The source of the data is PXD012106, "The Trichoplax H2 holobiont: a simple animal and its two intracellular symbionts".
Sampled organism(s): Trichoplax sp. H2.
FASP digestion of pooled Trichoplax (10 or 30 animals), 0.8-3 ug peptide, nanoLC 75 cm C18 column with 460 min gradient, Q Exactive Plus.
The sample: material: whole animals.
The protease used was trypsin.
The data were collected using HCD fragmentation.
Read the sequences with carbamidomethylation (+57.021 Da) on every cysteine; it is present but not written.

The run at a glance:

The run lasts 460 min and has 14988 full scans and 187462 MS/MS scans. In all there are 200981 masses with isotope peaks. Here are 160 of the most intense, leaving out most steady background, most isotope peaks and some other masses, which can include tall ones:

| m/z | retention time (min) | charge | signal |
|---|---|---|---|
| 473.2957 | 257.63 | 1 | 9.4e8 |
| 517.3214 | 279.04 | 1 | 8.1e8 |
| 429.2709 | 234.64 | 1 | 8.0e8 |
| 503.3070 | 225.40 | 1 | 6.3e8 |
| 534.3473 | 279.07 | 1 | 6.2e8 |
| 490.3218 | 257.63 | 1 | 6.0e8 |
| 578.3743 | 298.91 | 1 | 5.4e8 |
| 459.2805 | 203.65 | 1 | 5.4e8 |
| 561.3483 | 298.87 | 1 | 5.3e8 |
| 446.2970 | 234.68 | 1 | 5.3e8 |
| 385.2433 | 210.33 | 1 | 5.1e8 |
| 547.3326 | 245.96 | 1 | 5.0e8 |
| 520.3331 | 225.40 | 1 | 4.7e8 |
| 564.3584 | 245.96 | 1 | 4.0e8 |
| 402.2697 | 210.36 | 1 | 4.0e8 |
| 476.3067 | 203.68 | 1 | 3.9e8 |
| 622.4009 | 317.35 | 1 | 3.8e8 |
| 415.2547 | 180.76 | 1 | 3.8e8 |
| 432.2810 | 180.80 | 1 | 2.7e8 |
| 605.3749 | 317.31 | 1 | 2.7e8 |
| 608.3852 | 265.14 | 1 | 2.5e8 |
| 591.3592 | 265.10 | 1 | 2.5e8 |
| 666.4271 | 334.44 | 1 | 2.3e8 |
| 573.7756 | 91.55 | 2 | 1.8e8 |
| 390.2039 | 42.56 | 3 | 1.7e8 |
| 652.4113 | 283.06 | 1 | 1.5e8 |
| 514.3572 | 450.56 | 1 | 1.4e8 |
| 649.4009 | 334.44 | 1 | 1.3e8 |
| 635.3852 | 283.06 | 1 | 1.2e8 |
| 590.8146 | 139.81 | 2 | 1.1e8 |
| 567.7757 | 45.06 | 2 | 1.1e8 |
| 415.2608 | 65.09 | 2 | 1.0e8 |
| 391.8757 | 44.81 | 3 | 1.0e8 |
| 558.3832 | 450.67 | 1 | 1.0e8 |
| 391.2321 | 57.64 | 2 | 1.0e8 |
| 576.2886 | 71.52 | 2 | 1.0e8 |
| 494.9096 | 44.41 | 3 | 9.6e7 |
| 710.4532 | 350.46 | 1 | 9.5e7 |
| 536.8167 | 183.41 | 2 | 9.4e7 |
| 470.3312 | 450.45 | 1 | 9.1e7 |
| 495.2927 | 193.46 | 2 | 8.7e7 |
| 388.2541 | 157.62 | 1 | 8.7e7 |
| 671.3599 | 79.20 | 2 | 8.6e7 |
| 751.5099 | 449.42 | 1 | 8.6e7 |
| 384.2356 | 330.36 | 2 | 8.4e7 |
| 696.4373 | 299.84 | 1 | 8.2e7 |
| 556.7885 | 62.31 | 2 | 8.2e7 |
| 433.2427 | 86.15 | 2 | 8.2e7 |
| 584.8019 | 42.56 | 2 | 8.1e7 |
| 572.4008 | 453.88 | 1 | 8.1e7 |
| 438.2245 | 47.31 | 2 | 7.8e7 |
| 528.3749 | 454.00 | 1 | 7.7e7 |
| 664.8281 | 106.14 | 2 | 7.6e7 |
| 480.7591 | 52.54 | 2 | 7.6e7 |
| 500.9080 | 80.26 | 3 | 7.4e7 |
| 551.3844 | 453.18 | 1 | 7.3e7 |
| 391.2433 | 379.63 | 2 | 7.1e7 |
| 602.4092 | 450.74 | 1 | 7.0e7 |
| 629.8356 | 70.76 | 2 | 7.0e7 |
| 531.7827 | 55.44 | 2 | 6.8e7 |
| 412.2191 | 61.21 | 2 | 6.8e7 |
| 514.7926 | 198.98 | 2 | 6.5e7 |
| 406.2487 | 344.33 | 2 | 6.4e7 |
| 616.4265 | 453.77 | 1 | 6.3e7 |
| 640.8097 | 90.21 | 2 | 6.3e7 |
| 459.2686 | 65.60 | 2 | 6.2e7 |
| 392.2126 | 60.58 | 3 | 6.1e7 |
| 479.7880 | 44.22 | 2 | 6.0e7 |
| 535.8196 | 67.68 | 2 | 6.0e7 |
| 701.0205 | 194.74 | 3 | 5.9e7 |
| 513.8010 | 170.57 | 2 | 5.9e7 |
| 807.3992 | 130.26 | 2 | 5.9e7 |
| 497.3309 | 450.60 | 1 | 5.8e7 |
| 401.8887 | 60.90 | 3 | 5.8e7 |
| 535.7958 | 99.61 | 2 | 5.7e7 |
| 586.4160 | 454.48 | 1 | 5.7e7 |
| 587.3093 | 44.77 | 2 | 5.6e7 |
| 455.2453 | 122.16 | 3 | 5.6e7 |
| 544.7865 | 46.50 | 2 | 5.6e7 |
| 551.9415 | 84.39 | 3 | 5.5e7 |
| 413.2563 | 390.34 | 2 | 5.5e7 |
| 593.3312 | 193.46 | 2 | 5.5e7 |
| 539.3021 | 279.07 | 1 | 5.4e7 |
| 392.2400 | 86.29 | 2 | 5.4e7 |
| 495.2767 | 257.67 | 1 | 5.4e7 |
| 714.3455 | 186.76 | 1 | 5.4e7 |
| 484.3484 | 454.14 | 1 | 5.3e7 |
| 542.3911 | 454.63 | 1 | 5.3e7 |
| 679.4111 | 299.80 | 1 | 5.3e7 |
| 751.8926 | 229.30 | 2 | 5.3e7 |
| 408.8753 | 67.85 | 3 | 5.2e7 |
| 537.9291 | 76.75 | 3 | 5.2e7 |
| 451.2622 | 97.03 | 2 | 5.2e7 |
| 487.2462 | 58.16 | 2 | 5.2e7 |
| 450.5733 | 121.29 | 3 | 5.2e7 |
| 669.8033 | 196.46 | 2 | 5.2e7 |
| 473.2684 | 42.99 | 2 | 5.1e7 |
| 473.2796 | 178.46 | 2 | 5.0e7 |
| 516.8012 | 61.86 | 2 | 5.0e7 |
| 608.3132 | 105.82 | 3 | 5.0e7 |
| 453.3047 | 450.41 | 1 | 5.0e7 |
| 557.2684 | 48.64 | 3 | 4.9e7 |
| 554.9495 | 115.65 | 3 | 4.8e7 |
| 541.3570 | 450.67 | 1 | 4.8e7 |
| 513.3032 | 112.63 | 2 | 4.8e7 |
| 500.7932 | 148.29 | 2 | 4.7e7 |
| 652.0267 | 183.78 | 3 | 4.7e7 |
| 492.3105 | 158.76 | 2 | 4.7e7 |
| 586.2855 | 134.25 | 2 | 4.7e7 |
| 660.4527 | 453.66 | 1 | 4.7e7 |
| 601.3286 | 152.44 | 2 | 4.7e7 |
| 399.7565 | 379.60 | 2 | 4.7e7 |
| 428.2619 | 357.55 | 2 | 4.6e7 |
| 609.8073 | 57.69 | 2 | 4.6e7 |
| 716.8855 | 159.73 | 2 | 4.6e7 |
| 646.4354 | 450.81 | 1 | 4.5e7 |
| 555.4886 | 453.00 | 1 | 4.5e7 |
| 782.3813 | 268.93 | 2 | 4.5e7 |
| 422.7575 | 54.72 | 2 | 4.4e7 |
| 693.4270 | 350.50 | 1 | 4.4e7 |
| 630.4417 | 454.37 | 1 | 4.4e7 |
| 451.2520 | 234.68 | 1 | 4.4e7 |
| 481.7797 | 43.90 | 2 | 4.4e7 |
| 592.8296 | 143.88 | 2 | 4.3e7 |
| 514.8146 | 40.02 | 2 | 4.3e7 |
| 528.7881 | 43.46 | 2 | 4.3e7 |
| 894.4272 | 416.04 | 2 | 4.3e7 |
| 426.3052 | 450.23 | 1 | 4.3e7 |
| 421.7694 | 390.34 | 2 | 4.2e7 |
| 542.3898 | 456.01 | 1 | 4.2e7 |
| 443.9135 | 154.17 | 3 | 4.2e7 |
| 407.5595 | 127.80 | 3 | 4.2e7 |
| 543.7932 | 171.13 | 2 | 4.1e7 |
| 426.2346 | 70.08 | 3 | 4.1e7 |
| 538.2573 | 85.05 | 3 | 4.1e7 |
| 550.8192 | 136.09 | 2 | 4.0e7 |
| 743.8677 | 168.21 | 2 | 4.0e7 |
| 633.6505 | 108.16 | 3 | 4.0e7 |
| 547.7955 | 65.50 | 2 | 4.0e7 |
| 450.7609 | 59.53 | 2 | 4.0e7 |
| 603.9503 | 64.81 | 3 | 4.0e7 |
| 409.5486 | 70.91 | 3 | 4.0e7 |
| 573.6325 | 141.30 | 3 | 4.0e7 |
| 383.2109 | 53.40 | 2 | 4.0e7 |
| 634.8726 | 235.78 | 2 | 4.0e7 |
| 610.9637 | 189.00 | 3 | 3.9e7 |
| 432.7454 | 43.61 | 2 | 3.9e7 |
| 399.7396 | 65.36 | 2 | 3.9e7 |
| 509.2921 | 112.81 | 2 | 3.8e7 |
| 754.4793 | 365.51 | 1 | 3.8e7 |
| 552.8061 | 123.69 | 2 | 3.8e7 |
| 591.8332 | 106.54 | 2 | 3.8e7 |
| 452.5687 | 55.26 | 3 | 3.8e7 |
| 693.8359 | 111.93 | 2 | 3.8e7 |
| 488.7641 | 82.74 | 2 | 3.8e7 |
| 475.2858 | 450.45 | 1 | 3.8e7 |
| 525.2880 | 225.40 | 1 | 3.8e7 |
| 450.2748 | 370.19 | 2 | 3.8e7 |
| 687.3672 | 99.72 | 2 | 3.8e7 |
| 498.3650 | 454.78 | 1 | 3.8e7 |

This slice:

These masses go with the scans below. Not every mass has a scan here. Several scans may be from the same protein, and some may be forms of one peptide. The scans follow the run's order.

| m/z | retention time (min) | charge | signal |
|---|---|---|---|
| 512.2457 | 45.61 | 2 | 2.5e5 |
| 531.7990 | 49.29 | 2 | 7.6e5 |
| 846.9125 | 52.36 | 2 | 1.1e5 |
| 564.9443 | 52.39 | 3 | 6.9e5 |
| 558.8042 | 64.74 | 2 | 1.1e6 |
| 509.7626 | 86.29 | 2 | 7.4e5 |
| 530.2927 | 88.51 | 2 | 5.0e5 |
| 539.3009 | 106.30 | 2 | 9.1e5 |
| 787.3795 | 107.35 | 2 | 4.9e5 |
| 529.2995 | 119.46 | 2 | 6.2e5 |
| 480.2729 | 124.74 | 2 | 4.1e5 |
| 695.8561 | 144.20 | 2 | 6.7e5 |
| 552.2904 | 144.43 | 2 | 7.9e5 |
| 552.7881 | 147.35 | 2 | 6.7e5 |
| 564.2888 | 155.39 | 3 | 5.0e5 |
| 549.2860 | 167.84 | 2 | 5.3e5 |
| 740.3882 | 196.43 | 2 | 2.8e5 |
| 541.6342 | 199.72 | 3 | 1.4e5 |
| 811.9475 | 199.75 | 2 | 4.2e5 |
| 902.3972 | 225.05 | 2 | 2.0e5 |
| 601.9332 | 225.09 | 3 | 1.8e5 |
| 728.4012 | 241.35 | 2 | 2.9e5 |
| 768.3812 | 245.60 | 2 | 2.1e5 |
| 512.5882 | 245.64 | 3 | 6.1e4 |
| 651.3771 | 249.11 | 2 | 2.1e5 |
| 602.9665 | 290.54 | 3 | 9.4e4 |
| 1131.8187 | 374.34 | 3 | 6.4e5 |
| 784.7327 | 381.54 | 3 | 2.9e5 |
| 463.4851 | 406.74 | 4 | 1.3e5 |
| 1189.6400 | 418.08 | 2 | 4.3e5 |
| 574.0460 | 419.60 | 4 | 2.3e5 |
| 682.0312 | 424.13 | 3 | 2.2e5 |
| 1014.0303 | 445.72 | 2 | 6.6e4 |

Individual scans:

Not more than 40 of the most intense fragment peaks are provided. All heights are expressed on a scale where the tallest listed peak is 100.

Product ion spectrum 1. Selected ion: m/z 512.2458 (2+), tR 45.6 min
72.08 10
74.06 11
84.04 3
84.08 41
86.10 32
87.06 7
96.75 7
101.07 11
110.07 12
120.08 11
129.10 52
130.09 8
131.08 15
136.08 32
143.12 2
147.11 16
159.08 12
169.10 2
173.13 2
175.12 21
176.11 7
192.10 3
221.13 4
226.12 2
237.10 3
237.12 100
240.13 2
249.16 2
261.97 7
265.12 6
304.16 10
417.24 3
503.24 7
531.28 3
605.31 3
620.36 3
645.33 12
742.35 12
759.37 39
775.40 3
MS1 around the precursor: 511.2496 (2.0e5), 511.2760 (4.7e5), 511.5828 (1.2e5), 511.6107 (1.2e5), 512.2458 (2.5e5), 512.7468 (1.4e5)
First choice: TYNNNLER (0.99)
Protein: Methionine--tRNA ligase, cytoplasmic (TRIADDRAFT_31114, B3S8S1, Trichoplax adhaerens)
Explained peaks: 175.12 y1; 304.16 y2; 417.24 y3; 531.28 y4; 645.33 y5; 759.37 y6; 265.12 b2; 742.35 y6-NH3; 74.06 a1; 237.12 a2; 503.24 p-H2O 2+; 84.04 immonium E-H2O; 86.10 immonium L/I; 87.06 immonium N; 136.08 immonium Y

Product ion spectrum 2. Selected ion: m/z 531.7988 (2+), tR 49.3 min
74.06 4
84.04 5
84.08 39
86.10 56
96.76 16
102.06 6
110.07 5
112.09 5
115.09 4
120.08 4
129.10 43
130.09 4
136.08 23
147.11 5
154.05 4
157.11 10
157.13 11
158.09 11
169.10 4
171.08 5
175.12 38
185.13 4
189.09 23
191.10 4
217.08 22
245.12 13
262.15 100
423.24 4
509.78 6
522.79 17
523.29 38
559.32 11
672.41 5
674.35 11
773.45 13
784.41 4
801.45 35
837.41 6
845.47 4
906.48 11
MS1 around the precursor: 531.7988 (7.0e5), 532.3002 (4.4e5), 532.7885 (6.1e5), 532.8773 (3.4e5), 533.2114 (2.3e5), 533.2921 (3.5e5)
First choice: RSTTILESR (0.99)
Protein: FACT complex subunit (TRIADDRAFT_18255, B3RJ01, Trichoplax adhaerens)
Explained peaks: 175.12 y1; 262.15 y2; 906.48 y8; 559.32 b5; 801.45 b7; 157.11 y1-H2O; 158.09 y1-NH3; 245.12 y2-NH3; 773.45 a7; 522.79 p-H2O 2+; 523.29 p-NH3 2+; 171.08 int(ST-H2O); 189.09 int(ST); 217.08 int(ES); 74.06 immonium T; 84.04 immonium E-H2O; 86.10 immonium L/I; 102.06 immonium E; 112.09 immonium R-NH3

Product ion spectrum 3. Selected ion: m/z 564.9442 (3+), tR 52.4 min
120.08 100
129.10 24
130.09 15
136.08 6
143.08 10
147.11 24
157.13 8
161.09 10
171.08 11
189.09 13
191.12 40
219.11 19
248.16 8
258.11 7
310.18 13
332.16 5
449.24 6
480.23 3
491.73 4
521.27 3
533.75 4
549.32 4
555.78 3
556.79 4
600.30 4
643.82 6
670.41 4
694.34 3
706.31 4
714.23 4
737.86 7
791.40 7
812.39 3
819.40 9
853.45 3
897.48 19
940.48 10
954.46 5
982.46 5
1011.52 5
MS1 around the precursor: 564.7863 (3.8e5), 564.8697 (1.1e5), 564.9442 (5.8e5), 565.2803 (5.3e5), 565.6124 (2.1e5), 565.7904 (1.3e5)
First choice: FASTSSTNPNHSTLTK (0.99)
Protein: E3 UFM1-protein ligase 1 homolog (TRIADDRAFT_25797, B3RYG4, Trichoplax adhaerens)
Explained peaks: 147.11 y1; 248.16 y2; 549.32 y5; 897.48 y8; 449.24 y8 2+; 1011.52 y9; 556.79 y10 2+; 600.30 y11 2+; 643.82 y12 2+; 694.34 y13 2+; 737.86 y14 2+; 219.11 b2; 129.10 y1-H2O; 130.09 y1-NH3; 191.12 a2; 161.09 int(ST-CO); 171.08 int(ST-H2O); 189.09 int(ST); 120.08 immonium F

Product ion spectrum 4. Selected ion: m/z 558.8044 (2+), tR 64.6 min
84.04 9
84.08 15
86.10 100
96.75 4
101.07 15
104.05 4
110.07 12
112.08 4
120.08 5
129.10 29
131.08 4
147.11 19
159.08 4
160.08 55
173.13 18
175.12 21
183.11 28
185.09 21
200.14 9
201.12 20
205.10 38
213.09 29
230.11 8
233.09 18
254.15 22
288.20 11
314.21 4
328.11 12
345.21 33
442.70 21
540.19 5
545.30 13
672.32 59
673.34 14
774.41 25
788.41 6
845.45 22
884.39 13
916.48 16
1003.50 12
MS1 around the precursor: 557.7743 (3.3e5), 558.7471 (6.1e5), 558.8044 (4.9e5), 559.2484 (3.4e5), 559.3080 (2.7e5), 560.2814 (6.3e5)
First choice: LSAATQQELR (0.99)
Protein: Uncharacterized protein (TRIADDRAFT_59982, B3S6Z5, Trichoplax adhaerens)
Explained peaks: 175.12 y1; 288.20 y2; 545.30 y4; 774.41 y6; 845.45 y7; 916.48 y8; 201.12 b2; 183.11 b2-H2O; 254.15 b3-H2O; 173.13 a2; 230.11 int(SAA); 84.04 immonium E-H2O; 86.10 immonium L/I; 101.07 immonium Q

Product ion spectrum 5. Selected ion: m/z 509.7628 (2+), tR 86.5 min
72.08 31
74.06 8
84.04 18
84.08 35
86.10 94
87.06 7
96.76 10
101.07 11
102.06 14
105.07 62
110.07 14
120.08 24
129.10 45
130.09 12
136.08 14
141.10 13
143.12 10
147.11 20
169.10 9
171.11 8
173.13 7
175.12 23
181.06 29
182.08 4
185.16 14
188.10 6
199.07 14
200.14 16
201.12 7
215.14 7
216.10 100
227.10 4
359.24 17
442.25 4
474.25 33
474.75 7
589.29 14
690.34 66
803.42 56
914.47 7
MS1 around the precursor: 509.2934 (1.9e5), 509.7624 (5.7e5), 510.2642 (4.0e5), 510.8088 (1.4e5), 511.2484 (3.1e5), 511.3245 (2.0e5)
First choice: SQITDDIAR (0.99)
Protein: Tryptophan--tRNA ligase, cytoplasmic (TRIADDRAFT_50361, B3S0N1, Trichoplax adhaerens)
Explained peaks: 175.12 y1; 359.24 y3; 589.29 y5; 690.34 y6; 803.42 y7; 216.10 b2; 199.07 b2-NH3; 188.10 a2; 215.14 int(IT); 74.06 immonium T; 84.04 immonium Q-NH3; 86.10 immonium L/I; 101.07 immonium Q

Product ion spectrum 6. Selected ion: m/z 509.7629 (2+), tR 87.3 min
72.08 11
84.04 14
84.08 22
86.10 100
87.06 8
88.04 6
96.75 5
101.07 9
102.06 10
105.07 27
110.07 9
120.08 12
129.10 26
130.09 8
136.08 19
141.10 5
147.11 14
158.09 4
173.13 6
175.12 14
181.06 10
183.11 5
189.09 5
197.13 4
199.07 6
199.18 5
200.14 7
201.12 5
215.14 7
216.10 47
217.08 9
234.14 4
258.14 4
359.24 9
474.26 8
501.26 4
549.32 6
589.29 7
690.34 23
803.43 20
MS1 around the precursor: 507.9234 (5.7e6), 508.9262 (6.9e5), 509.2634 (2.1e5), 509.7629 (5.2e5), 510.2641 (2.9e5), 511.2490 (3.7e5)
The same precursor as scan 5. Shared peaks include scan 5's b2, y1, y3, y5, y6 and y7.
First choice: SQITDDIAR (0.99)
Protein: Tryptophan--tRNA ligase, cytoplasmic (TRIADDRAFT_50361, B3S0N1, Trichoplax adhaerens)
Explained peaks: 175.12 y1; 359.24 y3; 589.29 y5; 690.34 y6; 803.43 y7; 216.10 b2; 158.09 y1-NH3; 199.07 b2-NH3; 189.09 int(TD-CO); 197.13 int(IT-H2O); 215.14 int(IT); 217.08 int(TD); 84.04 immonium Q-NH3; 86.10 immonium L/I; 88.04 immonium D; 101.07 immonium Q

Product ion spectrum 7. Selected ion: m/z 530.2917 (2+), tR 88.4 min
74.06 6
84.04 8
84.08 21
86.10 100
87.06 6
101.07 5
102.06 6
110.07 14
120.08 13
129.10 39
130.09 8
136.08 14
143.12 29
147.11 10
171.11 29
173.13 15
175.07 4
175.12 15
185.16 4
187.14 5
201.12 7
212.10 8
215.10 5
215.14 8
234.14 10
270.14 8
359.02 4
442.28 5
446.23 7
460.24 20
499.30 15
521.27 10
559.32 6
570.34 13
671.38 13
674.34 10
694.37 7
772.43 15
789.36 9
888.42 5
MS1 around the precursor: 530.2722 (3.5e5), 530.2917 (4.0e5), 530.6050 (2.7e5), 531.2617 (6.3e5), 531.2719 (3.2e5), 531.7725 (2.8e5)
First choice: SSITTAGPIGR (0.99)
Protein: Uncharacterized protein (TRIADDRAFT_60168, B3S7H6, Trichoplax adhaerens)
Explained peaks: 175.12 y1; 442.28 y4; 499.30 y5; 570.34 y6; 671.38 y7; 772.43 y8; 175.07 b2; 270.14 b3-H2O; 74.06 immonium T; 86.10 immonium L/I

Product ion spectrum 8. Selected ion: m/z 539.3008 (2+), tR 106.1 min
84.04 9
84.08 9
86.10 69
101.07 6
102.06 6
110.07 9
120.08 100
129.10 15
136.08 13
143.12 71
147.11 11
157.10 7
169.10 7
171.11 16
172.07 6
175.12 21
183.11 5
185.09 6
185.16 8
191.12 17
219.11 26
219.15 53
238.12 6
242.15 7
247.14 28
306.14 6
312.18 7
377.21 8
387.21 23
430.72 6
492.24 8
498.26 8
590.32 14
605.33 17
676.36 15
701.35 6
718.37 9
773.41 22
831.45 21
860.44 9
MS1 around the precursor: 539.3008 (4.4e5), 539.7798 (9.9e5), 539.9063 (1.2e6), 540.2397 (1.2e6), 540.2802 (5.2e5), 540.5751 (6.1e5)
First choice: FVIQSEVQK (0.99)
Protein: Methionine--tRNA ligase, cytoplasmic (TRIADDRAFT_31114, B3S8S1, Trichoplax adhaerens)
Explained peaks: 147.11 y1; 590.32 y5; 718.37 y6; 831.45 y7; 247.14 b2; 129.10 y1-H2O; 219.15 a2; 242.15 int(IQ); 84.04 immonium E-H2O; 84.08 immonium K-NH3; 86.10 immonium L/I; 101.07 immonium Q; 102.06 immonium E; 120.08 immonium F
Apparently also in the isolation window: FASPAIDTTR (2+), giving 175.12 y1; 219.11 b2; 306.14 b3; 377.21 y3; 492.24 y4; 605.33 y5; 676.36 y6; 773.41 y7; 860.44 y8

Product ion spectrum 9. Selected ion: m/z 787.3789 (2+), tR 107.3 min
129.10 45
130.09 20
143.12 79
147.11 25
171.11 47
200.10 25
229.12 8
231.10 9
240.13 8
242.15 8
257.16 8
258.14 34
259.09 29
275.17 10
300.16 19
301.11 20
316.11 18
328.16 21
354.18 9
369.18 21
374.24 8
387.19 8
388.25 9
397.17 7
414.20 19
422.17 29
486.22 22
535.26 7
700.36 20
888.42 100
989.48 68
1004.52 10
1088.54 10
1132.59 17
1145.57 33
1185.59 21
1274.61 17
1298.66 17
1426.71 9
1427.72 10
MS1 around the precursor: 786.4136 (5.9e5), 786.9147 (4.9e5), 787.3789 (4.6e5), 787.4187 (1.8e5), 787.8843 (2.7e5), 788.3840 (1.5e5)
First choice: AVEEGVTPQQICDK (0.99)
Protein: Methionine--tRNA ligase, cytoplasmic (TRIADDRAFT_31114, B3S8S1, Trichoplax adhaerens)
Explained peaks: 147.11 y1; 422.17 y3; 535.26 y4; 888.42 y7; 989.48 y8; 1088.54 y9; 1145.57 y10; 1274.61 y11; 171.11 b2; 300.16 b3; 486.22 b5; 129.10 y1-H2O; 130.09 y1-NH3; 143.12 a2; 229.12 int(VE); 231.10 int(EE-CO); 240.13 int(GVT-H2O); 242.15 int(QI); 258.14 int(GVT); 259.09 int(EE); 316.11 int(EEG); 354.18 int(PQQ); 387.19 int(EGVT)

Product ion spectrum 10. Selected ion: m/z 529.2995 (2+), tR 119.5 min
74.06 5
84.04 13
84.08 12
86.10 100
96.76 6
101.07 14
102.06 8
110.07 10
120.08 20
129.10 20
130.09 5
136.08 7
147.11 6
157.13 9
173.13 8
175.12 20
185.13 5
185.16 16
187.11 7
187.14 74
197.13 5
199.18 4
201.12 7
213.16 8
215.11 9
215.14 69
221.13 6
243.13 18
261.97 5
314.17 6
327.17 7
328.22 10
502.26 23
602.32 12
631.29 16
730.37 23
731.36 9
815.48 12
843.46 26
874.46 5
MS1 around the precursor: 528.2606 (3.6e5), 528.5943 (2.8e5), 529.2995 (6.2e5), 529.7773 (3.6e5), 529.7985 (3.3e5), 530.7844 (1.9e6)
First choice: TLLVEPTER (0.99)
Protein: FACT complex subunit (TRIADDRAFT_18255, B3RJ01, Trichoplax adhaerens)
Explained peaks: 175.12 y1; 502.26 y4; 631.29 y5; 730.37 y6; 843.46 y7; 215.14 b2; 328.22 b3; 197.13 b2-H2O; 74.06 a1; 187.14 a2; 185.16 int(LV-CO); 213.16 int(LV); 84.04 immonium E-H2O; 86.10 immonium L/I; 102.06 immonium E

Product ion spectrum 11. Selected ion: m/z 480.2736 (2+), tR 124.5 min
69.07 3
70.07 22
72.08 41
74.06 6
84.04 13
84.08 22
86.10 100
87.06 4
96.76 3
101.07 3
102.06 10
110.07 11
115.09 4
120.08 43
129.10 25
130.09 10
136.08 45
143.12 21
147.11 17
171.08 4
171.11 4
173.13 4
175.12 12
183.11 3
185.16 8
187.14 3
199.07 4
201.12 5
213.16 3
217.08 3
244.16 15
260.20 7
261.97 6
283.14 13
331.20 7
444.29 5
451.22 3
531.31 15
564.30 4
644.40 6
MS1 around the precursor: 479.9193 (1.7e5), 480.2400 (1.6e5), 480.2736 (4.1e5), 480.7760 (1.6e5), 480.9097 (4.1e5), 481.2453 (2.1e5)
First choice: ESVLSISPK (0.99)
Protein: FACT complex subunit (TRIADDRAFT_18255, B3RJ01, Trichoplax adhaerens)
Explained peaks: 147.11 y1; 244.16 y2; 331.20 y3; 531.31 y5; 644.40 y6; 217.08 b2; 129.10 y1-H2O; 130.09 y1-NH3; 199.07 b2-H2O; 102.06 a1; 173.13 int(LS-CO); 183.11 int(LS-H2O); 185.16 int(VL-CO); 201.12 int(LS); 213.16 int(VL); 70.07 immonium P; 72.08 immonium V; 84.04 immonium E-H2O; 84.08 immonium K-NH3; 86.10 immonium L/I

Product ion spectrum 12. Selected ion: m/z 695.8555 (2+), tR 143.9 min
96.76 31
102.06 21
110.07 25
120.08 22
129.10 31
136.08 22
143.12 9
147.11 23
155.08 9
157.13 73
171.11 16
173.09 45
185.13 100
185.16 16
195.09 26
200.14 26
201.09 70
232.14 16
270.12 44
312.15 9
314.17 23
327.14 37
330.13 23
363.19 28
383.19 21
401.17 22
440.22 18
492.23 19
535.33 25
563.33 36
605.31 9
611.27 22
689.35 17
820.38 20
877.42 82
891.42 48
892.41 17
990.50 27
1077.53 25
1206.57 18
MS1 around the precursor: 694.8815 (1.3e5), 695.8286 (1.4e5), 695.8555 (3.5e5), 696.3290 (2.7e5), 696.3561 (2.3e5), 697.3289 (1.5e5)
First choice: LAESISNAIESEK (0.99)
Protein: FACT complex subunit (TRIADDRAFT_18255, B3RJ01, Trichoplax adhaerens)
Explained peaks: 147.11 y1; 363.19 y3; 492.23 y4; 605.31 y5; 877.42 y8; 990.50 y9; 1077.53 y10; 1206.57 y11; 185.13 b2; 314.17 b3; 129.10 y1-H2O; 383.19 b4-H2O; 157.13 a2; 102.06 immonium E

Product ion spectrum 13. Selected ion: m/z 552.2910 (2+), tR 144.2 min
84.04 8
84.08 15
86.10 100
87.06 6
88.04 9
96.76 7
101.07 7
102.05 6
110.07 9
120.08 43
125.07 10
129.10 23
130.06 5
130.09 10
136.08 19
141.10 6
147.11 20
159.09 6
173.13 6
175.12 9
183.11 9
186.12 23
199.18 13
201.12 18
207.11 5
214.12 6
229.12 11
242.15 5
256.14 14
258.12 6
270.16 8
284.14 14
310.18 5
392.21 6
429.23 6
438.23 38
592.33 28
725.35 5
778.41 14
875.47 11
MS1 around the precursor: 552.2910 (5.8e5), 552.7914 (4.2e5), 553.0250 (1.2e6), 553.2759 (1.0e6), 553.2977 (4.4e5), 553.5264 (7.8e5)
First choice: IDPWTVSASK (0.99)
Protein: Tryptophan--tRNA ligase, cytoplasmic (TRIADDRAFT_50361, B3S0N1, Trichoplax adhaerens)
Explained peaks: 147.11 y1; 392.21 y4; 592.33 y6; 778.41 y7; 875.47 y8; 438.23 y8 2+; 229.12 b2; 129.10 y1-H2O; 130.09 y1-NH3; 429.23 y8-H2O 2+; 201.12 a2; 256.14 int(PW-CO); 284.14 int(PW); 84.08 immonium K-NH3; 86.10 immonium L/I; 88.04 immonium D; 159.09 immonium W

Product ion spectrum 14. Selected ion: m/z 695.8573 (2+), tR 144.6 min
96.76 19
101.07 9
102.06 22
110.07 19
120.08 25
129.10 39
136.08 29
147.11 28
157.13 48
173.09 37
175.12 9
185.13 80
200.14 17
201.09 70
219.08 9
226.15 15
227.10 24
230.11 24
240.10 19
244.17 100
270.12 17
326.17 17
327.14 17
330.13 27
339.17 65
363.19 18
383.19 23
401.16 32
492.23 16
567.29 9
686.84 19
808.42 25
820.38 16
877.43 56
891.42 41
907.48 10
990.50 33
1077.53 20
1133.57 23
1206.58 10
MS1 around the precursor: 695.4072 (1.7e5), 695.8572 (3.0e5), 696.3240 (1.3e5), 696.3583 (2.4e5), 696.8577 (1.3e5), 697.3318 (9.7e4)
The same precursor as scan 12. The peaks in common include that scan's b2, y1, y3, y4, y8, y9, y10 and y11.
First choice: LAESISNAIESEK (0.99)
Protein: FACT complex subunit (TRIADDRAFT_18255, B3RJ01, Trichoplax adhaerens)
Explained peaks: 147.11 y1; 363.19 y3; 492.23 y4; 877.43 y8; 990.50 y9; 1077.53 y10; 1206.58 y11; 185.13 b2; 129.10 y1-H2O; 383.19 b4-H2O; 157.13 a2; 686.84 p-H2O 2+; 102.06 immonium E

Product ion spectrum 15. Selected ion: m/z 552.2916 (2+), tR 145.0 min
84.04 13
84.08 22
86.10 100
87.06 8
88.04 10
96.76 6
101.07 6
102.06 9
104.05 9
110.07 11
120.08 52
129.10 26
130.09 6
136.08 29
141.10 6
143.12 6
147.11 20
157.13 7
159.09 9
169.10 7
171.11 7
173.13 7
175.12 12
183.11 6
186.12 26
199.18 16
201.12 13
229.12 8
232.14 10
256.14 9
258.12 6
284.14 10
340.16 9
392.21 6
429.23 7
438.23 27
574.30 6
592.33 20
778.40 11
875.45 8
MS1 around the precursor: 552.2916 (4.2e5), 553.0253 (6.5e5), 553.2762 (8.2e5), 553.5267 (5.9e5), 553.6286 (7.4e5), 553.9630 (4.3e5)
The same precursor as scan 13. Shared peaks include scan 13's b2, y1, y4, y6, y7, y8 and y8 2+.
First choice: IDPWTVSASK (0.99)
Protein: Tryptophan--tRNA ligase, cytoplasmic (TRIADDRAFT_50361, B3S0N1, Trichoplax adhaerens)
Explained peaks: 147.11 y1; 392.21 y4; 592.33 y6; 778.40 y7; 875.45 y8; 438.23 y8 2+; 229.12 b2; 129.10 y1-H2O; 130.09 y1-NH3; 429.23 y8-H2O 2+; 201.12 a2; 256.14 int(PW-CO); 284.14 int(PW); 84.08 immonium K-NH3; 86.10 immonium L/I; 88.04 immonium D; 159.09 immonium W

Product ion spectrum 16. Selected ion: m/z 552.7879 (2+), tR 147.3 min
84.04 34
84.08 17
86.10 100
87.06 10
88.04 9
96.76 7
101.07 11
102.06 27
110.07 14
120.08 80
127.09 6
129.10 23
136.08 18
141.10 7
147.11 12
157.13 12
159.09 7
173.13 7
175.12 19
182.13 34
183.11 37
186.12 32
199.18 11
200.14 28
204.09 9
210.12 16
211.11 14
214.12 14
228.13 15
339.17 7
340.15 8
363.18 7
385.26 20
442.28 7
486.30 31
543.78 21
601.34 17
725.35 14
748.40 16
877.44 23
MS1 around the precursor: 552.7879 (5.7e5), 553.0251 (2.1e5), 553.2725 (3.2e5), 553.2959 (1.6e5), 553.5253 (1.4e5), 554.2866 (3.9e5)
First choice: QVEFDTPIR (0.99)
Protein: FACT complex subunit (TRIADDRAFT_18255, B3RJ01, Trichoplax adhaerens)
Explained peaks: 175.12 y1; 385.26 y3; 486.30 y4; 601.34 y5; 748.40 y6; 877.44 y7; 228.13 b2; 210.12 b2-H2O; 211.11 b2-NH3; 339.17 b3-H2O; 340.15 b3-NH3; 101.07 a1; 200.14 a2; 543.78 p-H2O 2+; 84.04 immonium E-H2O; 86.10 immonium L/I; 88.04 immonium D; 102.06 immonium E; 120.08 immonium F

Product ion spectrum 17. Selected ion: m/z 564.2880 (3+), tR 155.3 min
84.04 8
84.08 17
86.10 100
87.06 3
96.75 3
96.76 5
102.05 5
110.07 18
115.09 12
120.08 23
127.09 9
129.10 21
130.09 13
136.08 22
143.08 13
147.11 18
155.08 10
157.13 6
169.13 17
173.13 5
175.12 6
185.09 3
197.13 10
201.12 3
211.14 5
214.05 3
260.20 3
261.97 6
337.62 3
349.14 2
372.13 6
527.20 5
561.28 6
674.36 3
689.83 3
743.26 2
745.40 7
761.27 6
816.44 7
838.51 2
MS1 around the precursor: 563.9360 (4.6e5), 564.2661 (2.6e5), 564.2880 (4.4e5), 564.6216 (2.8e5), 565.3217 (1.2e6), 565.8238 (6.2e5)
First choice: AALGPVYDSAHADLYK (0.60)
Protein: glutathione transferase (TRIADDRAFT_59618, B3S5H6, Trichoplax adhaerens), if the peptide is right
Explained peaks: 147.11 y1; 689.83 y12 2+; 143.08 b2; 129.10 y1-H2O; 130.09 y1-NH3; 115.09 a2; 127.09 int(GP-CO); 155.08 int(GP); 169.13 int(PV-CO); 197.13 int(PV); 84.08 immonium K-NH3; 86.10 immonium L/I; 110.07 immonium H; 136.08 immonium Y

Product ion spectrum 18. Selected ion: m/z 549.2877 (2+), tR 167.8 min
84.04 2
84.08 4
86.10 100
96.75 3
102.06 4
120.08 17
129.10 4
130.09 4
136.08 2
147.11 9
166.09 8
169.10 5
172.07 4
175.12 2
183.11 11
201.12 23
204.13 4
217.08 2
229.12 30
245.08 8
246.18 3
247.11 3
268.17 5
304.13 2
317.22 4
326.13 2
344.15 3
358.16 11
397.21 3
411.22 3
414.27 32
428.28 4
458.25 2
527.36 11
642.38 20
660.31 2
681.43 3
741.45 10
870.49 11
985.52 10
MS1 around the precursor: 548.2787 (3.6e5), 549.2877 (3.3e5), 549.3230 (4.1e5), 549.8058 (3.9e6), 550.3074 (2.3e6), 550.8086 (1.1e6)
First choice: GNFGEIYLGK (0.90)
Protein: non-specific serine/threonine protein kinase (TRIADDRAFT_22371, B3RSM3, Trichoplax adhaerens)
Explained peaks: 147.11 y1; 204.13 y2; 317.22 y3; 172.07 b2; 129.10 y1-H2O; 130.09 y1-NH3; 84.04 immonium E-H2O; 84.08 immonium K-NH3; 86.10 immonium L/I; 102.06 immonium E; 120.08 immonium F; 136.08 immonium Y
Apparently also in the isolation window: IDEVDLPAVK (2+), giving 229.12 b2; 246.18 y2; 358.16 b3; 414.27 y4; 527.36 y5; 642.38 y6; 741.45 y7; 870.49 y8; 985.52 y9

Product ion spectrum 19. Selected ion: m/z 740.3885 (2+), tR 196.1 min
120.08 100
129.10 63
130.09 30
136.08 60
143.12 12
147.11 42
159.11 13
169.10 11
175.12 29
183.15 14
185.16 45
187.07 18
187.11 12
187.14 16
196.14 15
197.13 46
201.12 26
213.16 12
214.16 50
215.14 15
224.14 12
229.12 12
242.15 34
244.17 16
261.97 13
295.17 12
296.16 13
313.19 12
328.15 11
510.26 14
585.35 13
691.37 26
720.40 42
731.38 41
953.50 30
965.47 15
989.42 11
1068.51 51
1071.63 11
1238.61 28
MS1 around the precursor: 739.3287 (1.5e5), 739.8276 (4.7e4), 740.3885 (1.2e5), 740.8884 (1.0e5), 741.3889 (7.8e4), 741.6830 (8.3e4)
First choice: QLAVDYVSSQLEK (0.99)
Protein: Pre-mRNA-splicing factor Syf1/CRNKL1-like C-terminal HAT-repeats domain-containing protein (TRIADDRAFT_32523, B3SB30, Trichoplax adhaerens)
Explained peaks: 147.11 y1; 691.37 y6; 953.50 y8; 1068.51 y9; 1238.61 y11; 242.15 b2; 313.19 b3; 129.10 y1-H2O; 130.09 y1-NH3; 224.14 b2-H2O; 295.17 b3-H2O; 296.16 b3-NH3; 510.26 b5-NH3; 214.16 a2; 731.38 p-H2O 2+; 159.11 int(VS-CO); 169.10 int(VS-H2O); 187.11 int(VS); 136.08 immonium Y

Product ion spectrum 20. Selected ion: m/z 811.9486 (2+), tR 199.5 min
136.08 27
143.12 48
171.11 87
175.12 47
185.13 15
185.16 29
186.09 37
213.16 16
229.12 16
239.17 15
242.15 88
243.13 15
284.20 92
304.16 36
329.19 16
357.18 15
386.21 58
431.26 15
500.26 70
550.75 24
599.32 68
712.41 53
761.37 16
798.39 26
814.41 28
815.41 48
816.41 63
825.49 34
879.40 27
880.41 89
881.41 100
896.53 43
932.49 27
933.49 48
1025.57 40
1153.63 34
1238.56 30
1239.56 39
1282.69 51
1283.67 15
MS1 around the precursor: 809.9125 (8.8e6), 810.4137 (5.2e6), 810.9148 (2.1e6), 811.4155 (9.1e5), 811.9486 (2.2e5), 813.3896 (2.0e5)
First choice: AGIVEQEALIVNPNR (0.99)
Protein: FACT complex subunit (TRIADDRAFT_18255, B3RJ01, Trichoplax adhaerens)
Explained peaks: 175.12 y1; 386.21 y3; 500.26 y4; 599.32 y5; 712.41 y6; 825.49 y7; 896.53 y8; 1025.57 y9; 1153.63 y10; 1282.69 y11; 242.15 b3; 798.39 b8; 357.18 int(VEQ)

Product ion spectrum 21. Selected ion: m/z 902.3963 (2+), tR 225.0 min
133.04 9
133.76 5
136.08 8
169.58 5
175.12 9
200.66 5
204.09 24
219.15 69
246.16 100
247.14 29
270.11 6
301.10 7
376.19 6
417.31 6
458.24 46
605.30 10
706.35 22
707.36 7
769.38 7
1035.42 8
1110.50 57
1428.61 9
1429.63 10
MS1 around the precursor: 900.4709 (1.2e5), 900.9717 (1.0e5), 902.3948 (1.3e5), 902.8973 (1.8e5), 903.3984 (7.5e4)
First choice: FVEGTCPFCTFPDAR (0.99)
Protein: Methionine--tRNA ligase, cytoplasmic (TRIADDRAFT_31114, B3S8S1, Trichoplax adhaerens)
Explained peaks: 175.12 y1; 246.16 y2; 458.24 y4; 605.30 y5; 706.35 y6; 1110.50 y9; 1428.61 y12; 247.14 b2; 376.19 b3; 219.15 a2; 133.04 immonium C(cam); 1429.63 y12 isotope

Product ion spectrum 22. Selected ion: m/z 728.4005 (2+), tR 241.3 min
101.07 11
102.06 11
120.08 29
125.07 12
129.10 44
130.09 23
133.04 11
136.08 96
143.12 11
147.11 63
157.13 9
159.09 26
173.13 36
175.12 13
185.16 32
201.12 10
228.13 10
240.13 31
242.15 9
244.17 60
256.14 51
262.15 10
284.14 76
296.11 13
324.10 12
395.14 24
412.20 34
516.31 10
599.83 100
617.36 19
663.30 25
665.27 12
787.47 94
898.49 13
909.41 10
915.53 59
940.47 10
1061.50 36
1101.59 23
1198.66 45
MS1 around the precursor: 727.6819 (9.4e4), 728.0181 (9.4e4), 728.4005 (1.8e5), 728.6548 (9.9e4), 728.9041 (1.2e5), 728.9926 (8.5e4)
First choice: GSLPWQGLTAANLK (0.99)
Protein: non-specific serine/threonine protein kinase (TRIADDRAFT_22371, B3RSM3, Trichoplax adhaerens)
Explained peaks: 147.11 y1; 516.31 y5; 617.36 y6; 787.47 y8; 915.53 y9; 1101.59 y10; 1198.66 y11; 599.83 y11 2+; 940.47 b9; 129.10 y1-H2O; 130.09 y1-NH3; 898.49 y9-NH3; 240.13 b3-H2O; 173.13 int(SL-CO); 201.12 int(SL); 228.13 int(NL); 256.14 int(PW-CO); 284.14 int(PW); 412.20 int(PWQ); 101.07 immonium Q; 159.09 immonium W

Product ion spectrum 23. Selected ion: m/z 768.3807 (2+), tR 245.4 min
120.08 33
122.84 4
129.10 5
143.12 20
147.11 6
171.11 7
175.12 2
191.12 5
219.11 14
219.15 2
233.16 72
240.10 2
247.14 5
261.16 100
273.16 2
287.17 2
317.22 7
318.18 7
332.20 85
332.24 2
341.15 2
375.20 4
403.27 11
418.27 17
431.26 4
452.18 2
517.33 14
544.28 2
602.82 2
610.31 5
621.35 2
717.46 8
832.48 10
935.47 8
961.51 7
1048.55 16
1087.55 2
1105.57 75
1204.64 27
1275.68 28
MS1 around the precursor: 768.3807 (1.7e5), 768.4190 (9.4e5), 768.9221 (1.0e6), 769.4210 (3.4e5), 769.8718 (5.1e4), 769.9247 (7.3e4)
First choice: EQTEIAQDIFWR (0.90)
Protein: Methionine--tRNA ligase, cytoplasmic (TRIADDRAFT_31114, B3S8S1, Trichoplax adhaerens)
Explained peaks: 175.12 y1; 621.35 y4; 935.47 y7; 1048.55 y8; 240.10 b2-H2O; 341.15 b3-H2O; 120.08 immonium F
Apparently also in the isolation window: IFAVGSEDSIVTGLK (2+), giving 147.11 y1; 261.16 b2; 317.22 y3; 332.20 b3; 418.27 y4; 431.26 b4; 517.33 y5; 832.48 y8; 1105.57 y11; 1204.64 y12; 1275.68 y13

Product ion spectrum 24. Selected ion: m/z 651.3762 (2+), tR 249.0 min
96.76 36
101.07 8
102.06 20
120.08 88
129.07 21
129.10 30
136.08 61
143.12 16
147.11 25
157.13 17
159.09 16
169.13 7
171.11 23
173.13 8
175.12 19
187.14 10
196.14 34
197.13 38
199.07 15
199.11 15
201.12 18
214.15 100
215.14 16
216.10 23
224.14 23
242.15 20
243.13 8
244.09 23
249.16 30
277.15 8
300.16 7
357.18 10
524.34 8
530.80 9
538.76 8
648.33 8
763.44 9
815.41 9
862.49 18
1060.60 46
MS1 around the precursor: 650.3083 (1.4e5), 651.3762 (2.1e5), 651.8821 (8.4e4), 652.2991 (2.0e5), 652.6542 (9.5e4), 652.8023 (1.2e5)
First choice: QIPTVILFEGGK (0.90)
Protein: Thioredoxin domain-containing protein (TRIADDRAFT_59737, B3S6A6, Trichoplax adhaerens)
Explained peaks: 147.11 y1; 763.44 y7; 1060.60 y10; 530.80 y10 2+; 242.15 b2; 129.10 y1-H2O; 224.14 b2-H2O; 101.07 a1; 214.15 a2; 244.09 int(EGG); 524.34 int(PTVIL); 102.06 immonium E; 120.08 immonium F

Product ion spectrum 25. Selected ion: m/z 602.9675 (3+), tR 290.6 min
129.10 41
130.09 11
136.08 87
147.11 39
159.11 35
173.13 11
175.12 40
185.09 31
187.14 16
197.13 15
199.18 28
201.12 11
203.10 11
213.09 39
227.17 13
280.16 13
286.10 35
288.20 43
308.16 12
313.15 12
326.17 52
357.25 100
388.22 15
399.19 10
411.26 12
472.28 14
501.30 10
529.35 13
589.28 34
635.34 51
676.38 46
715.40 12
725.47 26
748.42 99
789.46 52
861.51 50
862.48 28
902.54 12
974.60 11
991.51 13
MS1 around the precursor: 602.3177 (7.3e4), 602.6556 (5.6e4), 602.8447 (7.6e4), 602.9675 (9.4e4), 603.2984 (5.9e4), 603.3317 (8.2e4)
First choice: not identified

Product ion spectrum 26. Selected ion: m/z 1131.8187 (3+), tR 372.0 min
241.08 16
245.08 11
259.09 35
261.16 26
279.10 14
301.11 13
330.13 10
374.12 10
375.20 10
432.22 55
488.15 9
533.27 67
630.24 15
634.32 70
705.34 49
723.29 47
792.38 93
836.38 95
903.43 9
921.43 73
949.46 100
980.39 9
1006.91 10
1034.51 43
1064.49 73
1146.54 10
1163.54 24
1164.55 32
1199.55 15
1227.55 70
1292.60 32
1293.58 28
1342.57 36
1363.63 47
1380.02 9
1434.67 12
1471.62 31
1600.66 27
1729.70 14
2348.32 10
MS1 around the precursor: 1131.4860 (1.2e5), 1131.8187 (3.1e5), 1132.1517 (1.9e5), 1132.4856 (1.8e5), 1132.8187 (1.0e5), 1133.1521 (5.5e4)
First choice: no peptide assigned

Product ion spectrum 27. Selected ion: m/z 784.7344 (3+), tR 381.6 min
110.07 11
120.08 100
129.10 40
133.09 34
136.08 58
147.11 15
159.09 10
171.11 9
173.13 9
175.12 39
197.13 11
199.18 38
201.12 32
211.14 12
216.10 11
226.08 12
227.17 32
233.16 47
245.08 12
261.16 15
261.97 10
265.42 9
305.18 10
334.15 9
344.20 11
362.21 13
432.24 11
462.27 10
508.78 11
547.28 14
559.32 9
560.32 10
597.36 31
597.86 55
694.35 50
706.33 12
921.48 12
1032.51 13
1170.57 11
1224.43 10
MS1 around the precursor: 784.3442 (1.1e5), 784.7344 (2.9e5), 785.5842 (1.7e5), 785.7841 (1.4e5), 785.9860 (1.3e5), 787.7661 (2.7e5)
First choice: LFTLDQQQTDLQNIFNQSAK (0.90)
Protein: Iodothyronine deiodinase (TRIADDRAFT_58193, B3S146, Trichoplax adhaerens)
Explained peaks: 147.11 y1; 305.18 y3; 547.28 y5; 694.35 y6; 921.48 y8; 261.16 b2; 362.21 b3; 129.10 y1-H2O; 201.12 y2-NH3; 1032.51 y9-NH3; 344.20 b3-H2O; 233.16 a2; 120.08 immonium F

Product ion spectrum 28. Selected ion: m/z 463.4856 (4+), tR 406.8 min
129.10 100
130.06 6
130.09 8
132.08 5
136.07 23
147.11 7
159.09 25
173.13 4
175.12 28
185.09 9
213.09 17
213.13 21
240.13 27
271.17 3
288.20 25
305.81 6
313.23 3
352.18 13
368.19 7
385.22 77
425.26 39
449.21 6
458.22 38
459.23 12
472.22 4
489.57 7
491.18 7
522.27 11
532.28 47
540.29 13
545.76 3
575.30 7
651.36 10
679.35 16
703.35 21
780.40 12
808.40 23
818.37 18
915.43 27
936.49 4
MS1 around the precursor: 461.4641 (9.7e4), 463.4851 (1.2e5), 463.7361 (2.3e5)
First choice: RLDFFEKPDYDHLR (0.99)
Protein: non-specific serine/threonine protein kinase (TRIADDRAFT_22371, B3RSM3, Trichoplax adhaerens)
Explained peaks: 175.12 y1; 288.20 y2; 425.26 y3; 213.13 y3 2+; 540.29 y4; 703.35 y5; 352.18 y5 2+; 818.37 y6; 915.43 y7; 458.22 y7 2+; 305.81 y7 3+; 522.27 y8 2+; 489.57 y11 3+; 385.22 b3; 532.28 b4; 679.35 b5; 808.40 b6; 936.49 b7; 271.17 y2-NH3; 449.21 y7-H2O 2+; 368.19 b3-NH3; 651.36 a5; 780.40 a6; 459.23 p-NH3 4+; 185.09 int(PD-CO); 213.09 int(PD); 491.18 int(PDYD); 136.07 immonium Y

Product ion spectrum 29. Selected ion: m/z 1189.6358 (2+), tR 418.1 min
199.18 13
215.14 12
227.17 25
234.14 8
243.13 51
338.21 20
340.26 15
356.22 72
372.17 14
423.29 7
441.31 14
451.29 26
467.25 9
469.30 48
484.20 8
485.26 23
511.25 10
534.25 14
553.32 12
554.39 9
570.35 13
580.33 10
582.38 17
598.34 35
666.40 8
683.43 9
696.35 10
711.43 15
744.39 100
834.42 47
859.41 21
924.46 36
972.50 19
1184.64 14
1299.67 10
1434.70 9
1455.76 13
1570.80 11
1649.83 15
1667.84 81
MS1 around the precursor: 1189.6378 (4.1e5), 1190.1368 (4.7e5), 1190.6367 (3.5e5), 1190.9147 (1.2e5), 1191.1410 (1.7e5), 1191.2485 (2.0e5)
First choice: unassigned

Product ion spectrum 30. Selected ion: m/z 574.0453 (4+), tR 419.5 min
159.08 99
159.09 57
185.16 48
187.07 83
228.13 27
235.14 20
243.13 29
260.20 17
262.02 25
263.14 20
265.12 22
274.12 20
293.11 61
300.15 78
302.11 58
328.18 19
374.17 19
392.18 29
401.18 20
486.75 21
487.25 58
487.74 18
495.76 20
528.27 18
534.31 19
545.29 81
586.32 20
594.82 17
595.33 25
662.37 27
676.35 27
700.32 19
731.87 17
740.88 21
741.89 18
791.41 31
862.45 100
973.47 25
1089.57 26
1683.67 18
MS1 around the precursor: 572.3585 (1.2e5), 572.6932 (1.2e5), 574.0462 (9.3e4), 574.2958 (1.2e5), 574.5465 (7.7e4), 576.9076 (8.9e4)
First choice: DAIVDWIEYVVQAEGAHHLK (0.99)
Protein: UDP-glucuronosyltransferase (TRIADDRAFT_54724, B3RST6, Trichoplax adhaerens)
Explained peaks: 260.20 y2; 534.31 y4; 662.37 y6; 791.41 y7; 862.45 y8; 495.76 y9 2+; 1089.57 y10; 545.29 y10 2+; 594.82 y11 2+; 676.35 y12 2+; 740.88 y13 2+; 187.07 b2; 300.15 b3; 700.32 b6; 973.47 y9-NH3; 486.75 y9-H2O 2+; 487.25 y9-NH3 2+; 586.32 y11-NH3 2+; 731.87 y13-H2O 2+; 159.08 a2; 228.13 int(VQ); 235.14 int(YV-CO); 243.13 int(IE); 263.14 int(YV); 265.12 int(EY-CO); 293.11 int(EY); 302.11 int(DW); 328.18 int(IVD); 374.17 int(EYV-H2O); 392.18 int(EYV); 401.18 int(VDW); 159.09 immonium W

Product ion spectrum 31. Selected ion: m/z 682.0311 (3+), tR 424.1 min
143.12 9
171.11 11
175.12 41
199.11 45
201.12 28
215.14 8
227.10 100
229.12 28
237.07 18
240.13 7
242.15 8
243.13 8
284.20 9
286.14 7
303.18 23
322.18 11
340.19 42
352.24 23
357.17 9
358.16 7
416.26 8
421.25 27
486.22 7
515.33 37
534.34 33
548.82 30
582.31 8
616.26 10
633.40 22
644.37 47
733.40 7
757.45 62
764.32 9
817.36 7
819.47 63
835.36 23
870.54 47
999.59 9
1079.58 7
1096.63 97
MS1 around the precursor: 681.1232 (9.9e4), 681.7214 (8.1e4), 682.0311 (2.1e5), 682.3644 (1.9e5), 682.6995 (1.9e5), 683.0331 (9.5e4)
First choice: QDLEFMAIPEIIEVLQR (0.99)
Protein: E3 UFM1-protein ligase 1 homolog (TRIADDRAFT_25797, B3RYG4, Trichoplax adhaerens)
Explained peaks: 175.12 y1; 303.18 y2; 416.26 y3; 515.33 y4; 644.37 y5; 757.45 y6; 870.54 y7; 999.59 y8; 1096.63 y9; 548.82 y9 2+; 357.17 b3; 486.22 b4; 764.32 b6; 835.36 b7; 616.26 b5-NH3; 817.36 b7-H2O; 199.11 int(PE-CO); 201.12 int(DL-CO); 215.14 int(LE-CO); 227.10 int(PE); 229.12 int(DL); 242.15 int(LQ); 243.13 int(LE); 340.19 int(IPE); 358.16 int(DLE); 582.31 int(PEIIE)
Apparently also in the isolation window: VGTVGLAAIDLDVGEVLVFR (3+), giving 322.18 y2; 421.25 y3; 534.34 y4; 633.40 y5; 819.47 y7

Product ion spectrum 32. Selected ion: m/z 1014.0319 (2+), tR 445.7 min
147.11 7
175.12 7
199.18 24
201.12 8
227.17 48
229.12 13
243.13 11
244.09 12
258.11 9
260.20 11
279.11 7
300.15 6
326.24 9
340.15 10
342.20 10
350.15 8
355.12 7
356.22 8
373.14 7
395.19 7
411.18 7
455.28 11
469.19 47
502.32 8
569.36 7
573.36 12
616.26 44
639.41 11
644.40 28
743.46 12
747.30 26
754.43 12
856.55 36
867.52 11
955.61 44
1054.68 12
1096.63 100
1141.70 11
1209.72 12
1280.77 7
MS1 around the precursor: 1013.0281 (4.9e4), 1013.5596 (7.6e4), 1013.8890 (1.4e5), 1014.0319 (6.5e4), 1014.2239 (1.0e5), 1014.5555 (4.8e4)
Relative to scan 31, the neutral mass is about 17.02 Da lighter. Recurring here: scan 31's y1 and y9. Moved by the same mass: scan 31's b3 to 340.15, b4 to 469.19, b6 to 747.30.
First choice: [-17.0265]-QDLEFMAIPEIIEVLQR (0.90)
Protein: E3 UFM1-protein ligase 1 homolog (TRIADDRAFT_25797, B3RYG4, Trichoplax adhaerens)
Explained peaks: 175.12 y1; 1096.63 y9; 1209.72 y10; 1280.77 y11; 340.15 b3; 469.19 b4; 616.26 b5; 747.30 b6; 342.20 int(IEV); 350.15 int(FMA); 356.22 int(EII); 455.28 int(IIEV)

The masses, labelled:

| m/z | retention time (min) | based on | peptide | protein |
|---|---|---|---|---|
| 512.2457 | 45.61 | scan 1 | TYNNNLER | Methionine--tRNA ligase, cytoplasmic (B3S8S1) |
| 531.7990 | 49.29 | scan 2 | RSTTILESR | FACT complex subunit (B3RJ01) |
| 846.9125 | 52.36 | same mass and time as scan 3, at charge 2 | FASTSSTNPNHSTLTK | TRIADDRAFT_25797 |
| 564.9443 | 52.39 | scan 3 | FASTSSTNPNHSTLTK | TRIADDRAFT_25797 |
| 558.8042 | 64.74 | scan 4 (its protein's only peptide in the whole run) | LSAATQQELR | Uncharacterized protein (B3S6Z5) (rests on one peptide) |
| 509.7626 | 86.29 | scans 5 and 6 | SQITDDIAR | Tryptophan--tRNA ligase, cytoplasmic (B3S0N1) |
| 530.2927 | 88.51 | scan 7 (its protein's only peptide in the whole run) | SSITTAGPIGR | Uncharacterized protein (B3S7H6) (rests on one peptide) |
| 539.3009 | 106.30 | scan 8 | FVIQSEVQK | Methionine--tRNA ligase, cytoplasmic (B3S8S1) |
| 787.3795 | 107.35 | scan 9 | AVEEGVTPQQICDK | Methionine--tRNA ligase, cytoplasmic (B3S8S1) |
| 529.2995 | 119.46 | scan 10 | TLLVEPTER | FACT complex subunit (B3RJ01) |
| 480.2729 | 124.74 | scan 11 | ESVLSISPK | FACT complex subunit (B3RJ01) |
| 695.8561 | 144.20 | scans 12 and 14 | LAESISNAIESEK | FACT complex subunit (B3RJ01) |
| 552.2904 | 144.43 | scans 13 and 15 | IDPWTVSASK | Tryptophan--tRNA ligase, cytoplasmic (B3S0N1) |
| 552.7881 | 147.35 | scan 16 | QVEFDTPIR | FACT complex subunit (B3RJ01) |
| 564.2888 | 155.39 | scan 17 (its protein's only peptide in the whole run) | AALGPVYDSAHADLYK (uncertain) | glutathione transferase (B3S5H6), if the peptide is right (rests on one peptide) |
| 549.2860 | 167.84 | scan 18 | GNFGEIYLGK | non-specific serine/threonine protein kinase (B3RSM3) |
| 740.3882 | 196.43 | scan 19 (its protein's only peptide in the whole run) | QLAVDYVSSQLEK | Pre-mRNA-splicing factor Syf1/CRNKL1-like C-terminal HAT-repeats domain-containing protein (B3SB30) (rests on one peptide) |
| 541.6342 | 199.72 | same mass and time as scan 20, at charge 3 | AGIVEQEALIVNPNR | FACT complex subunit (B3RJ01) |
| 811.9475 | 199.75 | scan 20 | AGIVEQEALIVNPNR | FACT complex subunit (B3RJ01) |
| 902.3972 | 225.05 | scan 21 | FVEGTCPFCTFPDAR | Methionine--tRNA ligase, cytoplasmic (B3S8S1) |
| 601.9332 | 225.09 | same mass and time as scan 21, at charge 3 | FVEGTCPFCTFPDAR | Methionine--tRNA ligase, cytoplasmic (B3S8S1) |
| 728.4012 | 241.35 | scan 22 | GSLPWQGLTAANLK | non-specific serine/threonine protein kinase (B3RSM3) |
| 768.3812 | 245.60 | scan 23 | EQTEIAQDIFWR | Methionine--tRNA ligase, cytoplasmic (B3S8S1) |
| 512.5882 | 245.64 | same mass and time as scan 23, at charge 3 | EQTEIAQDIFWR | Methionine--tRNA ligase, cytoplasmic (B3S8S1) |
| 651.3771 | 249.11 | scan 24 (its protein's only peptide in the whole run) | QIPTVILFEGGK | Thioredoxin domain-containing protein (B3S6A6) (rests on one peptide) |
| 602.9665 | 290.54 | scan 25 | no label | - |
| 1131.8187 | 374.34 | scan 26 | no label | - |
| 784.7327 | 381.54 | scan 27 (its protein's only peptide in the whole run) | LFTLDQQQTDLQNIFNQSAK | Iodothyronine deiodinase (B3S146) (rests on one peptide) |
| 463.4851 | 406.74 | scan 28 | RLDFFEKPDYDHLR | non-specific serine/threonine protein kinase (B3RSM3) |
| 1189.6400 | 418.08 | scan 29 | no label | - |
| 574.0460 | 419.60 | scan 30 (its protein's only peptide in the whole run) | DAIVDWIEYVVQAEGAHHLK | UDP-glucuronosyltransferase (B3RST6) (rests on one peptide) |
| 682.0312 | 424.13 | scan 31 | QDLEFMAIPEIIEVLQR | TRIADDRAFT_25797 |
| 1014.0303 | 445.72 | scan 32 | [-17.0265]-QDLEFMAIPEIIEVLQR | TRIADDRAFT_25797 |

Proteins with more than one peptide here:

- Scans 1, 8, 9, 21 and 23: 5 peptides of Methionine--tRNA ligase, cytoplasmic (TRIADDRAFT_31114, B3S8S1, Trichoplax adhaerens). These scans cover residues 184-197, 223-234, 262-276, 553-560 and 726-734 of its 761 residues.
- Scans 2, 10, 11, 12, 14, 16 and 20: 6 peptides of FACT complex subunit (TRIADDRAFT_18255, B3RJ01, Trichoplax adhaerens). These scans cover residues 213-225, 286-294, 355-363, 445-453, 633-647 and 784-792 of its 1022 residues.
- Scans 3, 31 and 32: 2 peptides of E3 UFM1-protein ligase 1 homolog (TRIADDRAFT_25797, B3RYG4, Trichoplax adhaerens). These scans cover residues 401-416 and 463-479 of its 780 residues.
- Scans 5, 6, 13 and 15: 2 peptides of Tryptophan--tRNA ligase, cytoplasmic (TRIADDRAFT_50361, B3S0N1, Trichoplax adhaerens). These scans cover residues 23-32 and 386-394 of its 406 residues.
- Scans 18, 22 and 28: 3 peptides of non-specific serine/threonine protein kinase (TRIADDRAFT_22371, B3RSM3, Trichoplax adhaerens). These scans cover residues 55-64, 248-261 and 296-309 of its 341 residues.